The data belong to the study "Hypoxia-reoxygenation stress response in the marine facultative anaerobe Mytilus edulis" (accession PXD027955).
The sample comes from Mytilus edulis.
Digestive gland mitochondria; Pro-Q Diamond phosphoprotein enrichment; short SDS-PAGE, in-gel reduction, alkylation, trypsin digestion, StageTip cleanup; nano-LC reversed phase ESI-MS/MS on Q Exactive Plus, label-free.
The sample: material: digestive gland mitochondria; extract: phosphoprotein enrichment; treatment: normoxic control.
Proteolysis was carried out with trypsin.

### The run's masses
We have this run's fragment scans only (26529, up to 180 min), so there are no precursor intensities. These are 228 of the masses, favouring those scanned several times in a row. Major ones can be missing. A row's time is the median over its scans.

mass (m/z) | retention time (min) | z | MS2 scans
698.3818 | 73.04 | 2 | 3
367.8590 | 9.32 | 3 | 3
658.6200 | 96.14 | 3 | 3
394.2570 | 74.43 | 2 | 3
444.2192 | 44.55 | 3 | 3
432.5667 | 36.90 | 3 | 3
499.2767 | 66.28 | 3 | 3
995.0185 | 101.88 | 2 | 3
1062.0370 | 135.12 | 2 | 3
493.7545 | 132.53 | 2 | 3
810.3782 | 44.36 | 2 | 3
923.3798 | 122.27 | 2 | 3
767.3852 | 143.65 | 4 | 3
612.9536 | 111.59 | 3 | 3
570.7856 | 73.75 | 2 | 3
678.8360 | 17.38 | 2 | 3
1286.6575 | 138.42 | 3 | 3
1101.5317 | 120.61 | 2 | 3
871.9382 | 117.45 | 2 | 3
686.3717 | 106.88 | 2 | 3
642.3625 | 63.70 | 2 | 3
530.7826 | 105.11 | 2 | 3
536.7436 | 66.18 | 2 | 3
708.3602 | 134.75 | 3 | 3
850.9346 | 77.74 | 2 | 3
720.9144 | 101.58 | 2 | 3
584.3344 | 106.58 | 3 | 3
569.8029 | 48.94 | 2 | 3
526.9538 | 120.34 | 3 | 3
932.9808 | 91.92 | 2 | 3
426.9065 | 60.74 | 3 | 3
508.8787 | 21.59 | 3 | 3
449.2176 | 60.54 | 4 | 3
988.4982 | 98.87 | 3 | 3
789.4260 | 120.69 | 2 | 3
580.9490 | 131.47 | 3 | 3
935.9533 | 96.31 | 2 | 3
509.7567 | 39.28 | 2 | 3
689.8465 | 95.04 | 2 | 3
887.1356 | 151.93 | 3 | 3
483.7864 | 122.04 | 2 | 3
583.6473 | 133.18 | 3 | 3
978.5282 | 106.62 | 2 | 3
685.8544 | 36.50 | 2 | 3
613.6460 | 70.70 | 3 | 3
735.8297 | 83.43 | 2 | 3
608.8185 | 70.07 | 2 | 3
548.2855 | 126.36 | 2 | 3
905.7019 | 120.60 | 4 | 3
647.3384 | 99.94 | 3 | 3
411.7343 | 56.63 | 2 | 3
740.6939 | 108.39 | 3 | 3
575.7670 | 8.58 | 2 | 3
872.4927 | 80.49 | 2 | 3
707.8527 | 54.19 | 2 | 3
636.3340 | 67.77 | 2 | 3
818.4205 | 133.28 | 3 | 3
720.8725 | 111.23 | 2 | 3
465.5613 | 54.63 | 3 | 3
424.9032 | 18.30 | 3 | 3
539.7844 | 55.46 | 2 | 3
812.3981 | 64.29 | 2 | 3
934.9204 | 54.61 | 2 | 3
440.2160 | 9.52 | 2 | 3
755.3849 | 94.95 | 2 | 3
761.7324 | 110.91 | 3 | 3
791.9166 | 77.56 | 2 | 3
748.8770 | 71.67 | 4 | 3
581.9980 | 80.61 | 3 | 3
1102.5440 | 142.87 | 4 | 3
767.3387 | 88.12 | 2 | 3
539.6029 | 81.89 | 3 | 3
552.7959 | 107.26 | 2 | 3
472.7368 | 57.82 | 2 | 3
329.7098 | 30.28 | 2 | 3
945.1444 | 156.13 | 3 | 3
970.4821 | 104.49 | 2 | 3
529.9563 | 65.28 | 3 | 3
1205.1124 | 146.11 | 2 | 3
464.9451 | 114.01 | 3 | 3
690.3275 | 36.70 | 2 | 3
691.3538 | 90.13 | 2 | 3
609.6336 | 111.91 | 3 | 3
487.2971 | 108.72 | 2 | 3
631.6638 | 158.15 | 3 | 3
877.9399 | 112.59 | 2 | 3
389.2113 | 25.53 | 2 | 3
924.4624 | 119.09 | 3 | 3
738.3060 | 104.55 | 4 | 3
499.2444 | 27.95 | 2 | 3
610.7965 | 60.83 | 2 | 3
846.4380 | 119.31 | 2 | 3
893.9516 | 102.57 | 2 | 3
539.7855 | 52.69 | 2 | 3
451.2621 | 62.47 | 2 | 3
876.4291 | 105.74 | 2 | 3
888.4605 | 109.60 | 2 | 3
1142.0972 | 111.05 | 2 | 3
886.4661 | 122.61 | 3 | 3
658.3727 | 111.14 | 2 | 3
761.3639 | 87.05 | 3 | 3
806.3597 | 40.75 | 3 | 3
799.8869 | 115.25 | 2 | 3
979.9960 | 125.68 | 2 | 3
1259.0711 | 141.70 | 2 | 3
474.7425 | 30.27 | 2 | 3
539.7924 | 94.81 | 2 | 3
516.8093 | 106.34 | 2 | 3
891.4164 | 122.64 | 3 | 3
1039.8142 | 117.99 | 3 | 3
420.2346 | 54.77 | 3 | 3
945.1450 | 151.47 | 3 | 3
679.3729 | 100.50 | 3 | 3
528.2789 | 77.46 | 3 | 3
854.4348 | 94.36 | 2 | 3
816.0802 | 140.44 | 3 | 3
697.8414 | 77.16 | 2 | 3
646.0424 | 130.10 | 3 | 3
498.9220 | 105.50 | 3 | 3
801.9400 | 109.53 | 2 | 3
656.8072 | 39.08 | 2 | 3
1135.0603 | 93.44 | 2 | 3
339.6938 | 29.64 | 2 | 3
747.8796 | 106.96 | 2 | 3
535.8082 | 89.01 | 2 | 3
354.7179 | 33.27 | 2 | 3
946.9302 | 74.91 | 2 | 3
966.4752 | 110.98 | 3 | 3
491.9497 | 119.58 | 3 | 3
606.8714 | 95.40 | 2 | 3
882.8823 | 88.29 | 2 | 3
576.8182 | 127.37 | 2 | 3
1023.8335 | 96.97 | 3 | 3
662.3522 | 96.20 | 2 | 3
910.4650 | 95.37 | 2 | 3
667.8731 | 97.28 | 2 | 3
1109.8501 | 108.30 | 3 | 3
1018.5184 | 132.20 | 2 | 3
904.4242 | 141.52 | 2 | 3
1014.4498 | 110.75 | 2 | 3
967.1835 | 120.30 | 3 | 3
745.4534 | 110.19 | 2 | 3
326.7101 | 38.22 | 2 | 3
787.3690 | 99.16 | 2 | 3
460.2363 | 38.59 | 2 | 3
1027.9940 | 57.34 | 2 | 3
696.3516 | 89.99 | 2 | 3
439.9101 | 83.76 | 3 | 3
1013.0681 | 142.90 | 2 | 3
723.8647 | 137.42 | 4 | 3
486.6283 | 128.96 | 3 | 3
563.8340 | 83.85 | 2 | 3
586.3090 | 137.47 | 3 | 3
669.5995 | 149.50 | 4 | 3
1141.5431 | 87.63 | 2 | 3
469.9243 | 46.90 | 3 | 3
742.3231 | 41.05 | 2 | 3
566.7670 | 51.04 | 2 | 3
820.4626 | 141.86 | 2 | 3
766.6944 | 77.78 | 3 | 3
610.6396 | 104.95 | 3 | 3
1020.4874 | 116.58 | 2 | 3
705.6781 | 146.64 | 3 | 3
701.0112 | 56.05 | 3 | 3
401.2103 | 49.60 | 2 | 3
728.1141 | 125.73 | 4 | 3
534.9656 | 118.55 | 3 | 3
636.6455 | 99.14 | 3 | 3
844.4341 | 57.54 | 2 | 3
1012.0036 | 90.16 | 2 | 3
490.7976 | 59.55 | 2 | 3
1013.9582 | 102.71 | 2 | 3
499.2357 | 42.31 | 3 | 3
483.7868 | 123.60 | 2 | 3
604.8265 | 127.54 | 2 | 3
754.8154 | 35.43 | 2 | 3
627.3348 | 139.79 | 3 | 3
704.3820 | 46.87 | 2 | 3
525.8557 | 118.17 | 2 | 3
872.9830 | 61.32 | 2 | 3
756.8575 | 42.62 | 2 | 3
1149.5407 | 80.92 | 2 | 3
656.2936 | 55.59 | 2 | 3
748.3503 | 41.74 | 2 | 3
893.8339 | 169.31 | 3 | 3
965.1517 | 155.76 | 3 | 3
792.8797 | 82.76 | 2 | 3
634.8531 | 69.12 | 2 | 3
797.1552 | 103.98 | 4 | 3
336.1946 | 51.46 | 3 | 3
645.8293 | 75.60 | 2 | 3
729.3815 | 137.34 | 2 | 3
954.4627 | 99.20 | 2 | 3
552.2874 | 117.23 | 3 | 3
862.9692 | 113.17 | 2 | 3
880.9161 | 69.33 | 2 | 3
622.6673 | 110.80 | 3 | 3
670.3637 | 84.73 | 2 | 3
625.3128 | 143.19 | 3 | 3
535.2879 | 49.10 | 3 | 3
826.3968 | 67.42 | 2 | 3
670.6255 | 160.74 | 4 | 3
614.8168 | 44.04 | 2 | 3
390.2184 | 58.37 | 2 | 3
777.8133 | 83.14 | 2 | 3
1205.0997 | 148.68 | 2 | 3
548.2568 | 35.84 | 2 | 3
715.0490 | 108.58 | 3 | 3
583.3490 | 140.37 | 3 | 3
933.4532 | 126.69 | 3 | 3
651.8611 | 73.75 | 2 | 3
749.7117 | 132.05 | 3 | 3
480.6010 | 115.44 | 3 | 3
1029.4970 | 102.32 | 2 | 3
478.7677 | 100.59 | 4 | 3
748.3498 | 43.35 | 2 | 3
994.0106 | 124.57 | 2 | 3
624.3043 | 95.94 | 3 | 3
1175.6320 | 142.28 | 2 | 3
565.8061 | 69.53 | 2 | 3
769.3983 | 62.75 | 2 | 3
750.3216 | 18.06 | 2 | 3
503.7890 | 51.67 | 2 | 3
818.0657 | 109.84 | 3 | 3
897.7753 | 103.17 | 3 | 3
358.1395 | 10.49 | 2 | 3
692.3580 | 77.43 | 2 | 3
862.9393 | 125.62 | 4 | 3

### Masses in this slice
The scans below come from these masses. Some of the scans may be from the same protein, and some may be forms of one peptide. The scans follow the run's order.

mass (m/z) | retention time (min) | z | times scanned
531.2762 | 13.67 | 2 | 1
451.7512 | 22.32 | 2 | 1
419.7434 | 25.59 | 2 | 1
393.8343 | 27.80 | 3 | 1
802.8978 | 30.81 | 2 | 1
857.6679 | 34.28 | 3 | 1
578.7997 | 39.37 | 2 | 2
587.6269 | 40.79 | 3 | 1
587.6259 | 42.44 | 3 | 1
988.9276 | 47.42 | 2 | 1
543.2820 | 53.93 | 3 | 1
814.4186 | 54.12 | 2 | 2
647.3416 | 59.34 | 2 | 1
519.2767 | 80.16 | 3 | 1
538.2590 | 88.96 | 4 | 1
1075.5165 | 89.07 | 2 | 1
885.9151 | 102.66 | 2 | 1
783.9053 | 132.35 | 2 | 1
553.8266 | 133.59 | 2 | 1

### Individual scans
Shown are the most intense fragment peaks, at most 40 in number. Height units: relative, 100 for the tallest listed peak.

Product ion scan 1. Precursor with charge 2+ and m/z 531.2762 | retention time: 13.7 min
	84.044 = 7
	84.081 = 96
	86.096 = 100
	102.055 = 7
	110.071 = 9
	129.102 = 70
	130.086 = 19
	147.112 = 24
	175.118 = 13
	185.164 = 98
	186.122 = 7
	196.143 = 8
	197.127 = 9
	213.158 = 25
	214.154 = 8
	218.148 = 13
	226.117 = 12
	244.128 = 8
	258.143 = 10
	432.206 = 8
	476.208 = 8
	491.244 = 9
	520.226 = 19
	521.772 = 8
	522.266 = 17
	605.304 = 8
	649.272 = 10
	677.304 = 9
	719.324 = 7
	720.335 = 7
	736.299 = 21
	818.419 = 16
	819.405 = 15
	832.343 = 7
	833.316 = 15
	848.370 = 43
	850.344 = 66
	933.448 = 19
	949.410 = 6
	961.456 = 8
Best candidate: KDGAEETIAK
Confidence in the match: 90%
Source protein: CANX (MEDL_52461, A0A8S3U3S3)
Fragment annotation:
  86.096 immonium L/I
  84.081 immonium K-NH3
  129.102 y1-H2O
  147.112 y1
  933.448 y9
  130.086 y1-NH3
  522.266 precursor-H2O++
  818.419 y8
  218.148 y2
  226.117 b2-H2O
  244.128 b2
  102.055 immonium E
  84.044 immonium E-H2O

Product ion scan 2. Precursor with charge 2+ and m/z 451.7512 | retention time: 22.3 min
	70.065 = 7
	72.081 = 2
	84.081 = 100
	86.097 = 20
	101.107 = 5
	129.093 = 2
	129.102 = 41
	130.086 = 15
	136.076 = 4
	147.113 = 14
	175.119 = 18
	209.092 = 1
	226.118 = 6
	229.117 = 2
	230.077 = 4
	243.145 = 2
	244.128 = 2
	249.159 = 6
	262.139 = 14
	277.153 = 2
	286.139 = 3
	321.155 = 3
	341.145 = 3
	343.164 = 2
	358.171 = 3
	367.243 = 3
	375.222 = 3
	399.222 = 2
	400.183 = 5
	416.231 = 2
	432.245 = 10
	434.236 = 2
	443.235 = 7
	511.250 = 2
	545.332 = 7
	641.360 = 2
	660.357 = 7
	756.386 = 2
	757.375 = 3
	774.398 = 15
Best candidate: KNDLGLDK
Confidence in the match: 99%
Source protein: Uncharacterized protein (MEDL_50098, A0A8S3U9X9)
Fragment annotation:
  84.081 immonium K-NH3
  129.102 y1-H2O
  86.097 immonium L/I
  774.398 y7
  130.086 y1-NH3
  147.113 y1
  262.139 y2
  432.245 y4
  545.332 y5
  443.235 precursor-NH3++
  660.357 y6
  226.118 b2-NH3
  400.183 internal NDLG
  101.107 a1
  230.077 internal ND
  757.375 y7-NH3
  358.171 b3
  375.222 y3
  286.139 internal DLG
  341.145 b3-NH3
  756.386 b7
  244.128 y2-H2O
  511.250 b5-NH3
  399.222 internal DLGL
  641.360 b6
  229.117 internal DL
  243.145 b2

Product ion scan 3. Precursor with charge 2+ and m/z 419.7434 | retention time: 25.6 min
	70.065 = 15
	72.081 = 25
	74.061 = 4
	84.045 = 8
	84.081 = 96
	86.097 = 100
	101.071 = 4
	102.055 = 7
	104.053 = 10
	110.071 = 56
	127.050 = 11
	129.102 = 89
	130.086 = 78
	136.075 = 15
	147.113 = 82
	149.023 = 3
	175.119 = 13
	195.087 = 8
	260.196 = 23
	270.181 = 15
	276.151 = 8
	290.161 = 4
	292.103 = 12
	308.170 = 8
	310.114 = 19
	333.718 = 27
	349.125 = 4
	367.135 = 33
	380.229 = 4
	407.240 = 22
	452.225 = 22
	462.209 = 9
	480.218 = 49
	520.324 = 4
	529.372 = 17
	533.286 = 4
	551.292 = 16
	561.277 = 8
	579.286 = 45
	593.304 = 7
Best candidate: GDHGLVLK
Confidence in the match: 99%
Source protein: CANX (MEDL_52461, A0A8S3U3S3)
Fragment annotation:
  86.097 immonium L/I
  84.081 immonium K-NH3
  129.102 y1-H2O
  147.113 y1
  130.086 y1-NH3
  110.071 immonium H
  480.218 b5
  579.286 b6
  367.135 b4
  333.718 y6++
  72.081 immonium V
  260.196 y2
  407.240 internal HGLV
  452.225 a5
  310.114 b3
  529.372 y5
  551.292 a6
  270.181 internal GLV
  292.103 b3-H2O
  462.209 b5-H2O
  195.087 internal HG
  308.170 internal HGL
  561.277 b6-H2O
  349.125 b4-H2O

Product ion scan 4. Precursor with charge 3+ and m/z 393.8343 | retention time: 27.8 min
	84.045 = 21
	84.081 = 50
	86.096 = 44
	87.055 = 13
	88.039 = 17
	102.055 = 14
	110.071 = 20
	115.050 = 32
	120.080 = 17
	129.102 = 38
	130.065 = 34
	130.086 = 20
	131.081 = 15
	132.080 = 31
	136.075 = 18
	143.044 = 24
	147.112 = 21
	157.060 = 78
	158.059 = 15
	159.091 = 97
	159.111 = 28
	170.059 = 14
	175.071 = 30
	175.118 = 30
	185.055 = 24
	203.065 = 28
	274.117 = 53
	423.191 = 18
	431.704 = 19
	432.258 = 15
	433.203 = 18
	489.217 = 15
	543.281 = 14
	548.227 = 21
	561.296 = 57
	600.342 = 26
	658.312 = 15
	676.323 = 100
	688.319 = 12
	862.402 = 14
Best candidate: SDDWDEREK
Confidence in the match: 99%
Source protein: CANX (MEDL_52461, A0A8S3U3S3)
Fragment annotation:
  676.323 y5
  159.091 immonium W
  561.296 y4
  84.081 immonium K-NH3
  129.102 y1-H2O
  175.071 a2
  203.065 b2
  185.055 b2-H2O
  84.045 immonium E-H2O
  147.112 y1
  130.086 y1-NH3
  431.704 y6++
  423.191 y6-NH3++
  88.039 immonium D
  432.258 y3
  489.217 y7++
  658.312 y5-H2O
  102.055 immonium E
  543.281 y4-H2O
  862.402 y6

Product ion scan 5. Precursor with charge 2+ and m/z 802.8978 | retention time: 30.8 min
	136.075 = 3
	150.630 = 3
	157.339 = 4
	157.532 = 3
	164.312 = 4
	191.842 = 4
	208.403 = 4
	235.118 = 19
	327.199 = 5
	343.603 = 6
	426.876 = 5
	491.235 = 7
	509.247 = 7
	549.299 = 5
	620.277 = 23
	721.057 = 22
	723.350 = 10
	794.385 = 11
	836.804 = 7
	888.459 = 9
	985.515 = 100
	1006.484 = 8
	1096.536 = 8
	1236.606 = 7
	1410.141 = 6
Best candidate: no confident match

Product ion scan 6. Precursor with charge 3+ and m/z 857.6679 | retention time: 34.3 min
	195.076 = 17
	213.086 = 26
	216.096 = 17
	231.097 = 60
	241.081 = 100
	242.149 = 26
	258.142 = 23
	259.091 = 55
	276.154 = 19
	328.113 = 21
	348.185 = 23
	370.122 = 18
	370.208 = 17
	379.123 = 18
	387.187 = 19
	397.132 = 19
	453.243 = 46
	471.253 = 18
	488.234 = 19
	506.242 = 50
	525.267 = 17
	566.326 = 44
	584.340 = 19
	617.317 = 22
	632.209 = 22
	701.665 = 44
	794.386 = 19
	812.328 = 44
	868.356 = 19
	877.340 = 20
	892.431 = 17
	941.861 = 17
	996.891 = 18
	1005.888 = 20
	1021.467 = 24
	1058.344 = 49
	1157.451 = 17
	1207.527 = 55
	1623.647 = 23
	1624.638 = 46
Best candidate: EESSQEEEGDDEGEEEEKTEEK
Confidence in the match: 90%
Source protein: CANX (MEDL_52461, A0A8S3U3S3)
Fragment annotation:
  241.081 b2-H2O
  231.097 a2
  1207.527 y10
  259.091 b2
  506.242 y4
  812.328 y14++
  1021.467 y8
  1623.647 y14
  258.142 y2-H2O
  617.317 y5-NH3
  328.113 b3-H2O
  1005.888 y17++
  276.154 y2
  387.187 y3-H2O
  488.234 y4-H2O
  996.891 y17-H2O++
  216.096 internal SQ
  892.431 y7

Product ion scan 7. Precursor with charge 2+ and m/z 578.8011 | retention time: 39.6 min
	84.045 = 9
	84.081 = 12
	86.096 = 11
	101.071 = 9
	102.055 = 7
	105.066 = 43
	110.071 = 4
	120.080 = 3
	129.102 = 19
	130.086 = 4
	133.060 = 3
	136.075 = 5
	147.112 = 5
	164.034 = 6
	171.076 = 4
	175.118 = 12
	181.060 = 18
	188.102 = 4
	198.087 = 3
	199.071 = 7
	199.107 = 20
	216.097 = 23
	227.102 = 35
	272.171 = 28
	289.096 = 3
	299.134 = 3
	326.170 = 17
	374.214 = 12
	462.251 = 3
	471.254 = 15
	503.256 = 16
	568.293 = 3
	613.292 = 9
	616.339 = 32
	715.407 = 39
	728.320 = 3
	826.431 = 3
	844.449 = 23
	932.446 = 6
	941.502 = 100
Best candidate: SQPEVLEAQR
Confidence in the match: 99%
Source protein: a variant or close relative of CANX (MEDL_52461, A0A8S3U3S3)
Fragment annotation:
  941.502 y8
  715.407 y6
  227.102 internal PE
  616.339 y5
  216.097 b2
  844.449 y7
  199.107 internal PE-CO
  326.170 internal PEV
  503.256 y4
  471.254 y8++
  175.118 y1
  374.214 y3
  86.096 immonium L/I
  84.045 immonium E-H2O
  101.071 immonium Q
  199.071 b2-NH3
  102.055 immonium E
  188.102 a2
  462.251 y8-H2O++
  568.293 internal PEVLE
  826.431 y7-H2O
  198.087 b2-H2O

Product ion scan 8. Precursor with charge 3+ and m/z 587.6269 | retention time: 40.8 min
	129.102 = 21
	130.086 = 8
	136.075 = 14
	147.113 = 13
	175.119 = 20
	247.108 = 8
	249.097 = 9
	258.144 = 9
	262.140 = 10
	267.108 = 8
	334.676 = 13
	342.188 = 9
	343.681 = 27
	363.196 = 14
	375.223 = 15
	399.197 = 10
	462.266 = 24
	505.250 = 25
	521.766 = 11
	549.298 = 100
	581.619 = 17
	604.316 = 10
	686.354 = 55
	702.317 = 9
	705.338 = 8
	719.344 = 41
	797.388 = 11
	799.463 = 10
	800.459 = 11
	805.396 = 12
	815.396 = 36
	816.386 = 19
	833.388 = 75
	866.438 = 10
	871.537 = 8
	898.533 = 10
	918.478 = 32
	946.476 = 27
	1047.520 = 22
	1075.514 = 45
Best candidate: RGQYVN(+0.98)GGIEHSVTSR
Confidence in the match: 99%
Source protein: PEX11B (MEDL_18289, A0A8S3R3V8)
Fragment annotation:
  549.298 y5
  833.388 b8
  686.354 y6
  1075.514 b10
  719.344 b6
  815.396 y7
  918.478 a9
  343.681 y6++
  946.476 b9
  505.250 b4
  462.266 y4
  1047.520 a10
  175.119 y1
  581.619 precursor-H2O+++
  136.075 immonium Y
  363.196 y3
  334.676 y6-H2O++
  805.396 a8
  521.766 y10++
  797.388 y7-H2O
  399.197 y7-H2O++
  604.316 b5
  342.188 b3
  702.317 b6-NH3
  249.097 internal EH-H2O
  267.108 internal EH

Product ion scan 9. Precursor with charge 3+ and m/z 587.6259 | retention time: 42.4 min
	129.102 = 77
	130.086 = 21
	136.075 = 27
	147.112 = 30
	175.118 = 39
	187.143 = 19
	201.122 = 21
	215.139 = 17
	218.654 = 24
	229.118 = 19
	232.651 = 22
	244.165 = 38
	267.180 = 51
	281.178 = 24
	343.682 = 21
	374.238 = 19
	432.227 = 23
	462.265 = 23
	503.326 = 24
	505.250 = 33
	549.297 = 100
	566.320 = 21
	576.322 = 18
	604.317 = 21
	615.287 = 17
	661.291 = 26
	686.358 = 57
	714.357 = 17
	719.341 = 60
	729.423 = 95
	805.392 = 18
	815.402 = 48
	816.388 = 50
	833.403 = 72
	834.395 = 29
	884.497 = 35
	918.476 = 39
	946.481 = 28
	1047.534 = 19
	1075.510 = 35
The same precursor as scan 8, but 2 min later. Shared peaks include scan 8's b9, b10, y1, y4, y5, y6, y6++ and y7.
Best candidate: RGQYVN(+0.98)GGIEHSVTSR
Confidence in the match: 99%
Source protein: PEX11B (MEDL_18289, A0A8S3R3V8)
Fragment annotation:
  549.297 y5
  719.341 b6
  686.358 y6
  815.402 y7
  175.118 y1
  918.476 a9
  1075.510 b10
  505.250 b4
  946.481 b9
  136.075 immonium Y
  462.265 y4
  201.122 internal VT
  343.682 y6++
  604.317 b5
  576.322 a5

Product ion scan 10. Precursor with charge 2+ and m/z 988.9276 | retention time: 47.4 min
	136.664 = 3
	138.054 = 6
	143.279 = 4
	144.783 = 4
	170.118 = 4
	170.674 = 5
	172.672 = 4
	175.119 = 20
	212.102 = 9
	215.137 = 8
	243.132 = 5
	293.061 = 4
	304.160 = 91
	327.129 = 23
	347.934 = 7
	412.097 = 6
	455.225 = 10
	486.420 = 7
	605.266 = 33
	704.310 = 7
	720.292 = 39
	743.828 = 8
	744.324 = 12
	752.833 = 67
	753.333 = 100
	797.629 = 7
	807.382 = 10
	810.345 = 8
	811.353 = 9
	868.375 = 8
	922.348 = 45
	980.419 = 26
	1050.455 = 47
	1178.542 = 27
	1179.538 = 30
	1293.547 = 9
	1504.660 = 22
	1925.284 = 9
Best candidate: EIDDPNDKKSDDWDER
Confidence in the match: 99%
Source protein: CANX (MEDL_52461, A0A8S3U3S3)
Fragment annotation:
  753.333 y12++ isotope
  304.160 y2
  752.833 y12++
  1050.455 y8
  922.348 y7
  720.292 y5
  605.266 y4
  1179.538 y9 isotope
  1178.542 y9
  980.419 precursor-NH3++
  327.129 internal DPN
  1504.660 y12
  175.119 y1
  744.324 y12-NH3++
  455.225 internal PNDK
  1293.547 y10
  212.102 internal PN
  743.828 y12-H2O++
  215.137 a2
  810.345 y13++
  704.310 y11++
  243.132 b2

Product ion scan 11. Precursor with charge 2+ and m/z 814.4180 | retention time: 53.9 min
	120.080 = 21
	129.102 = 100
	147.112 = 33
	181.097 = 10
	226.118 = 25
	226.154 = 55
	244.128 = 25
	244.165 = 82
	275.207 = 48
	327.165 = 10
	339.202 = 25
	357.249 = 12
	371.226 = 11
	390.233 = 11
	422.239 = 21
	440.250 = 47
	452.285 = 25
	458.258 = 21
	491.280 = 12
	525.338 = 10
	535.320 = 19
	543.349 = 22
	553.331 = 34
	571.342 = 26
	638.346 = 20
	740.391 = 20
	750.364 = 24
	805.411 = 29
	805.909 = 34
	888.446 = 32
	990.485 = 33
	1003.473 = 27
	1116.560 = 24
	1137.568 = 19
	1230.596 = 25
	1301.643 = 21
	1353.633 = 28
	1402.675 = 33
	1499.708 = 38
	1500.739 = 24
Best candidate: KPTANLDSYFTDKK
Confidence in the match: 99%
Source protein: CANX (MEDL_52461, A0A8S3U3S3)
Fragment annotation:
  129.102 y1-H2O
  226.154 b2
  275.207 y2
  1499.708 y13
  805.909 precursor-NH3++
  990.485 b9
  1402.675 y12
  147.112 y1
  888.446 y7
  805.411 precursor-H2O++
  1353.633 b12
  1003.473 y8
  244.128 internal DK
  1230.596 y10
  1116.560 y9
  750.364 y13++
  1301.643 y11
  120.080 immonium F
  638.346 y5
  740.391 b7
  1137.568 b10
  491.280 y4
  390.233 y3

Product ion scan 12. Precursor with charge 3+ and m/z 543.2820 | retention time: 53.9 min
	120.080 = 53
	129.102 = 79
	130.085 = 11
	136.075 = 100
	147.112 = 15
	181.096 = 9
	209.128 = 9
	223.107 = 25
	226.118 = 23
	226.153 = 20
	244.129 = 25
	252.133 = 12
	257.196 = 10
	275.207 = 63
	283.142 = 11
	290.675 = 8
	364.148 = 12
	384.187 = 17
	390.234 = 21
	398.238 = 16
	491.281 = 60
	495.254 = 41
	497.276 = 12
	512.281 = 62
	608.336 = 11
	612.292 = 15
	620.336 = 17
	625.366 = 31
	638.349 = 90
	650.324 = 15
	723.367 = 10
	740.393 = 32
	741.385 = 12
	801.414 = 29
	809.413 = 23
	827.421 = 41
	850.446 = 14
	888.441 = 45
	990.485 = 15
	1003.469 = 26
Same neutral mass as scan 11, at another charge and at about the same time. Recurring here: that scan's b9, y1, y2, y3, y4, y5, y7 and y8.
Best candidate: KPTANLDSYFTDKK
Confidence in the match: 99%
Source protein: CANX (MEDL_52461, A0A8S3U3S3)
Fragment annotation:
  136.075 immonium Y
  638.349 y5
  129.102 y1-H2O
  275.207 y2
  512.281 b5
  491.281 y4
  120.080 immonium F
  888.441 y7
  495.254 b5-NH3
  827.421 b8
  740.393 b7
  625.366 b6
  801.414 y6
  1003.469 y8
  244.129 internal DK
  809.413 b8-H2O
  390.234 y3
  226.153 b2
  620.336 y5-H2O
  384.187 internal PTAN
  398.238 b4
  612.292 internal PTANLD
  990.485 b9
  147.112 y1
  364.148 internal FTD
  130.085 y1-NH3
  608.336 b6-NH3
  257.196 y2-H2O
  723.367 b7-NH3
  209.128 b2-NH3

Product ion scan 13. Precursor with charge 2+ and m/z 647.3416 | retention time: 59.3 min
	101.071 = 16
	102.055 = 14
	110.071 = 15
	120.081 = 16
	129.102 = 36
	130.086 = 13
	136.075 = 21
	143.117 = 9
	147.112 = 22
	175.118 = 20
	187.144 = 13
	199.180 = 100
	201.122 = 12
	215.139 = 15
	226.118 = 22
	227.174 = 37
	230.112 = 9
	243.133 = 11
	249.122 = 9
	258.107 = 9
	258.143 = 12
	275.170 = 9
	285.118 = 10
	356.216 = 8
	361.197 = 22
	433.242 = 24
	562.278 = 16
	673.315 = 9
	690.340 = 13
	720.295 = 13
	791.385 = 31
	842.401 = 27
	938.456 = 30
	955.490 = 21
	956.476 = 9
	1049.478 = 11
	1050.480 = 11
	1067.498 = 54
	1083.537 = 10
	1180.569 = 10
Best candidate: IPQISYASTSAR
Confidence in the match: 75%
Lower-ranked matches: EILEKYQDQK (5%)
More than one peptide fits the precursor and some of the fragments.
Source protein: GRM3 (MEDL_29266, A0A8S3S369), if the peptide is right
Fragment annotation (best match):
  938.456 y9-NH3
  842.401 y8
  955.490 y9
  136.075 immonium Y
  175.118 y1
  101.071 immonium Q
  1083.537 y10

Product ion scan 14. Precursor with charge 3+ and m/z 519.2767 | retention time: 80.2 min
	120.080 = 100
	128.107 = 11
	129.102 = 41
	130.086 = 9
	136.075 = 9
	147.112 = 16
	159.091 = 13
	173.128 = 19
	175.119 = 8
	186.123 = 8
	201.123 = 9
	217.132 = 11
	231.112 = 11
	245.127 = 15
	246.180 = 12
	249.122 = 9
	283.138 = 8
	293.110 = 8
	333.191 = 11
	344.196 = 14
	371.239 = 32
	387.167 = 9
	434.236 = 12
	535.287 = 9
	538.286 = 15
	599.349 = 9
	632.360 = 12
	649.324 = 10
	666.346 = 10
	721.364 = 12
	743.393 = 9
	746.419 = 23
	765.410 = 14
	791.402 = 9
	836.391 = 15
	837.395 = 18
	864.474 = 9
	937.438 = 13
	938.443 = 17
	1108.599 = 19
Best candidate: FDGKPFVVQYEVK
Confidence in the match: 99%
Source protein: CANX (MEDL_52461, A0A8S3U3S3)
Fragment annotation:
  120.080 immonium F
  129.102 y1-H2O
  1108.599 y9
  147.112 y1
  538.286 y4
  765.410 y6
  344.196 internal PFV
  246.180 y2
  666.346 y5
  136.075 immonium Y
  791.402 b7
  864.474 y7
  130.086 y1-NH3
Likely interfering peptide: VTDWTTWK [z=2] - b2 201.123, y2 333.191, y3 434.236, y4 535.287, y5 721.364, y6 836.391, y7 937.438

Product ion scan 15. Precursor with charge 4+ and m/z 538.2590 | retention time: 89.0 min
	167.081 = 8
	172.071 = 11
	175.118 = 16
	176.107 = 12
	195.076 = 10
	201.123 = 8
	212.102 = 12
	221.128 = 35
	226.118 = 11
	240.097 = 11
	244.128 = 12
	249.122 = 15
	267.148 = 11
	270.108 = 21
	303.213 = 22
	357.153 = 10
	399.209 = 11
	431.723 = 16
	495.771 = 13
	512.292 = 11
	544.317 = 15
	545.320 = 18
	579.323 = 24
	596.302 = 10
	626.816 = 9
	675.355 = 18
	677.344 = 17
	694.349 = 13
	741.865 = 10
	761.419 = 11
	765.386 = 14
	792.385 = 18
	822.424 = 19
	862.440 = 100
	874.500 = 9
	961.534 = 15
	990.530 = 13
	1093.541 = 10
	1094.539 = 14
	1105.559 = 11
Best candidate: GNTFFTETFDKPADFEKR
Confidence in the match: 99%
Source protein: CANX (MEDL_52461, A0A8S3U3S3)
Fragment annotation:
  862.440 y7
  221.128 internal TF-CO
  579.323 y4
  303.213 y2
  792.385 y13++
  677.344 y11++
  431.723 y7++
  175.118 y1
  249.122 internal TF
  765.386 y6
  990.530 y8
  495.771 y8++
  694.349 y5
  244.128 internal DK
  1105.559 y9
  172.071 b2
  741.865 y12++
  626.816 y10++

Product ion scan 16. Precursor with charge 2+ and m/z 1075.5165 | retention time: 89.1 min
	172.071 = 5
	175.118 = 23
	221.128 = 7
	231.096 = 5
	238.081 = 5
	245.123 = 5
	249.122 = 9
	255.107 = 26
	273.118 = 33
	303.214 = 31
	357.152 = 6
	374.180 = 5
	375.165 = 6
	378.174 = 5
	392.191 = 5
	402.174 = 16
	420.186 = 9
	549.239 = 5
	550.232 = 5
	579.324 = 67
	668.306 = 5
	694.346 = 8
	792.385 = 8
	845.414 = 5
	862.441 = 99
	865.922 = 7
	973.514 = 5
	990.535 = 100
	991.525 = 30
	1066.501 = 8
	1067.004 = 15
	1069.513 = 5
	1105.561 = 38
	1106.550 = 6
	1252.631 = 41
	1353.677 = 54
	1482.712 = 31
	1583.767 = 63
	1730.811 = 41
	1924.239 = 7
Same neutral mass as scan 15, in a different charge state and at about the same time. The peaks in common include scan 15's y1, y2, y4, y5, y7, y8, y9 and y13++.
Best candidate: GNTFFTETFDKPADFEKR
Confidence in the match: 99%
Source protein: CANX (MEDL_52461, A0A8S3U3S3)
Fragment annotation:
  990.535 y8
  862.441 y7
  579.324 y4
  1583.767 y13
  1353.677 y11
  1252.631 y10
  1105.561 y9
  273.118 b3
  303.214 y2
  1482.712 y12
  255.107 b3-H2O
  175.118 y1
  402.174 b4-H2O
  1067.004 precursor-NH3++
  249.122 internal TF
  420.186 b4
  792.385 y13++
  694.346 y5
  1066.501 precursor-H2O++
  865.922 y14++
  221.128 internal TF-CO
  392.191 a4
  549.239 b5-H2O
  845.414 y7-NH3
  172.071 b2
  231.096 internal TE
  973.514 y8-NH3
  668.306 b6
  245.123 a3
  550.232 b5-NH3

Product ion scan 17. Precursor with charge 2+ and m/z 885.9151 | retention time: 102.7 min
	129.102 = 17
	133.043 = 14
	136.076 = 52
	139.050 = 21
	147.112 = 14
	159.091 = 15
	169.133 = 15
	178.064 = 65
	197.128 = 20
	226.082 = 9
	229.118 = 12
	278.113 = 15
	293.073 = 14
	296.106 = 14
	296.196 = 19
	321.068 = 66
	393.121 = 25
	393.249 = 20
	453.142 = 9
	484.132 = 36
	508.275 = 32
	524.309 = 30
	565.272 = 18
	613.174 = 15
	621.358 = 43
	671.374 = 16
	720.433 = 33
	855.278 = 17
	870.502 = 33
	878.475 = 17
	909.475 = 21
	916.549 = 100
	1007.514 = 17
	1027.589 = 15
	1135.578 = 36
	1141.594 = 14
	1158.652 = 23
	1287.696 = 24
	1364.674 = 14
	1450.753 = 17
Best candidate: C(+57.02)C(+57.02)YENQPVVLDFVK
Confidence in the match: 99%
Source protein: PEX11B (MEDL_18289, A0A8S3R3V8)
Fragment annotation:
  916.549 y8
  321.068 b2
  136.076 immonium Y
  621.358 y5
  484.132 b3
  720.433 y6
  508.275 y4
  524.309 internal PVVLD
  1287.696 y11
  1158.652 y10
  197.128 internal PV
  393.249 y3
  296.196 internal PVV
  855.278 b6
  1450.753 y12
  129.102 y1-H2O
  671.374 internal PVVLDF
  613.174 b4
  169.133 internal PV-CO
  1027.589 y9-NH3
  147.112 y1
  133.043 a1
  293.073 a2
  229.118 internal LD
  453.142 internal C(+57.02)YE

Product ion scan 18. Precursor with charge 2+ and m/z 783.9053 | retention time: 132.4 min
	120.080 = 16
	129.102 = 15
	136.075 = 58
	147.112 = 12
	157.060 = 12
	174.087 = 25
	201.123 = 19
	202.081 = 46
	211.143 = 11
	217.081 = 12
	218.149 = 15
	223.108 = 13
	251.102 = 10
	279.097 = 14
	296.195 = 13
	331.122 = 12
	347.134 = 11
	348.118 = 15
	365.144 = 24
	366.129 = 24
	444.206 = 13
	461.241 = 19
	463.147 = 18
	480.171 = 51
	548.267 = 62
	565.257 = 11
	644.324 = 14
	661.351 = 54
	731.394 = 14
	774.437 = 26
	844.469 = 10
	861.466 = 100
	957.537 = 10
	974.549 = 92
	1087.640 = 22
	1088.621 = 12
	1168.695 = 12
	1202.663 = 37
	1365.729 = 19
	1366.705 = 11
Best candidate: NSYDILSIISNEAK
Confidence in the match: 99%
Source protein: PEX11B (MEDL_18289, A0A8S3R3V8)
Fragment annotation:
  861.466 y8
  974.549 y9
  548.267 y5
  136.075 immonium Y
  661.351 y6
  480.171 b4
  202.081 b2
  1202.663 y11
  774.437 y7
  174.087 a2
  365.144 b3
  366.129 internal SYD
  1087.640 y10
  461.241 y4
  1365.729 y12
  201.123 y2-NH3
  463.147 b4-NH3
  348.118 b3-NH3
  129.102 y1-H2O
  218.149 y2
  644.324 y6-NH3
  279.097 internal YD
  223.108 internal SY-CO
  444.206 y4-NH3
  331.122 internal SNE
  147.112 y1
  347.134 b3-H2O
  957.537 y9-NH3
  251.102 internal SY

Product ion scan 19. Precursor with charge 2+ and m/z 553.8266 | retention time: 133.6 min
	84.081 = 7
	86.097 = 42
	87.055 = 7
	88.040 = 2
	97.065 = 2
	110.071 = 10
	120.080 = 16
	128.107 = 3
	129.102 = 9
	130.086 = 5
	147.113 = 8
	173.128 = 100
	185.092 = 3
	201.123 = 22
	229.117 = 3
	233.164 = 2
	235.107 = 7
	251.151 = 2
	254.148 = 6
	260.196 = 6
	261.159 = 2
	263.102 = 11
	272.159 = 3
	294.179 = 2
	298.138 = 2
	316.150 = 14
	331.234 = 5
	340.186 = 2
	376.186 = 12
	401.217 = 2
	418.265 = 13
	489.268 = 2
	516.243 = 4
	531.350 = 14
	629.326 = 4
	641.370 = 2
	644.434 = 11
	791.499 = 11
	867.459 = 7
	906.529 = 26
Best candidate: SLDFILSALK
Confidence in the match: 99%
Source protein: PEX11B (MEDL_18289, A0A8S3R3V8)
Fragment annotation:
  173.128 a2
  86.097 immonium L/I
  906.529 y8
  201.123 b2
  120.080 immonium F
  531.350 y5
  316.150 b3
  418.265 y4
  376.186 internal LDF
  263.102 internal DF
  791.499 y7
  644.434 y6
  129.102 y1-H2O
  147.113 y1
  235.107 internal DF-CO
  84.081 immonium K-NH3
  260.196 y2
  254.148 internal LSA-H2O
  130.086 y1-NH3
  331.234 y3
  229.117 internal LD
  272.159 internal LSA
  261.159 internal FI
  233.164 internal FI-CO
  88.040 immonium D
  298.138 b3-H2O
  489.268 internal LDFI

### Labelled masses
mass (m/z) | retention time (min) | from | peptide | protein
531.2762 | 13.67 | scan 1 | KDGAEETIAK | CANX (A0A8S3U3S3)
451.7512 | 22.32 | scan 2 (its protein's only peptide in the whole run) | KNDLGLDK | Uncharacterized protein (A0A8S3U9X9) (rests on one peptide)
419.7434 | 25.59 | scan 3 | GDHGLVLK | CANX (A0A8S3U3S3)
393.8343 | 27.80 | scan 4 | SDDWDEREK | CANX (A0A8S3U3S3)
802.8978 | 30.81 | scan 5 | not assigned | -
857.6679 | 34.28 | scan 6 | EESSQEEEGDDEGEEEEKTEEK | CANX (A0A8S3U3S3)
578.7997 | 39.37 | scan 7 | SQPEVLEAQR | a variant or close relative of CANX (A0A8S3U3S3)
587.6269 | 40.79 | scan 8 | RGQYVN(+0.98)GGIEHSVTSR | PEX11B (A0A8S3R3V8)
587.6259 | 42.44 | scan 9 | RGQYVN(+0.98)GGIEHSVTSR | PEX11B (A0A8S3R3V8)
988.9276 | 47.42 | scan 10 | EIDDPNDKKSDDWDER | CANX (A0A8S3U3S3)
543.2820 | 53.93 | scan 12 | KPTANLDSYFTDKK | CANX (A0A8S3U3S3)
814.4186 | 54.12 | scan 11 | KPTANLDSYFTDKK | CANX (A0A8S3U3S3)
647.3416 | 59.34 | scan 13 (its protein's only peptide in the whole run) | IPQISYASTSAR (uncertain) | GRM3 (A0A8S3S369), if the peptide is right (rests on one peptide)
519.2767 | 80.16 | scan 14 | FDGKPFVVQYEVK | CANX (A0A8S3U3S3)
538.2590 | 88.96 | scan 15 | GNTFFTETFDKPADFEKR | CANX (A0A8S3U3S3)
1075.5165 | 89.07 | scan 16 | GNTFFTETFDKPADFEKR | CANX (A0A8S3U3S3)
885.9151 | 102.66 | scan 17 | C(+57.02)C(+57.02)YENQPVVLDFVK | PEX11B (A0A8S3R3V8)
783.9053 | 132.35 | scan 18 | NSYDILSIISNEAK | PEX11B (A0A8S3R3V8)
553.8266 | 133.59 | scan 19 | SLDFILSALK | PEX11B (A0A8S3R3V8)

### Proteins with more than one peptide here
- Scans 1, 3, 4, 6, 7, 10, 11, 12, 14, 15 and 16: 9 peptides of CANX (MEDL_52461, A0A8S3U3S3) or of its close relatives.
- Scans 8, 9, 17, 18 and 19: 4 peptides of PEX11B (MEDL_18289, A0A8S3R3V8). These scans cover residues 11-20, 84-97, 105-120 and 132-145 of its 191 residues.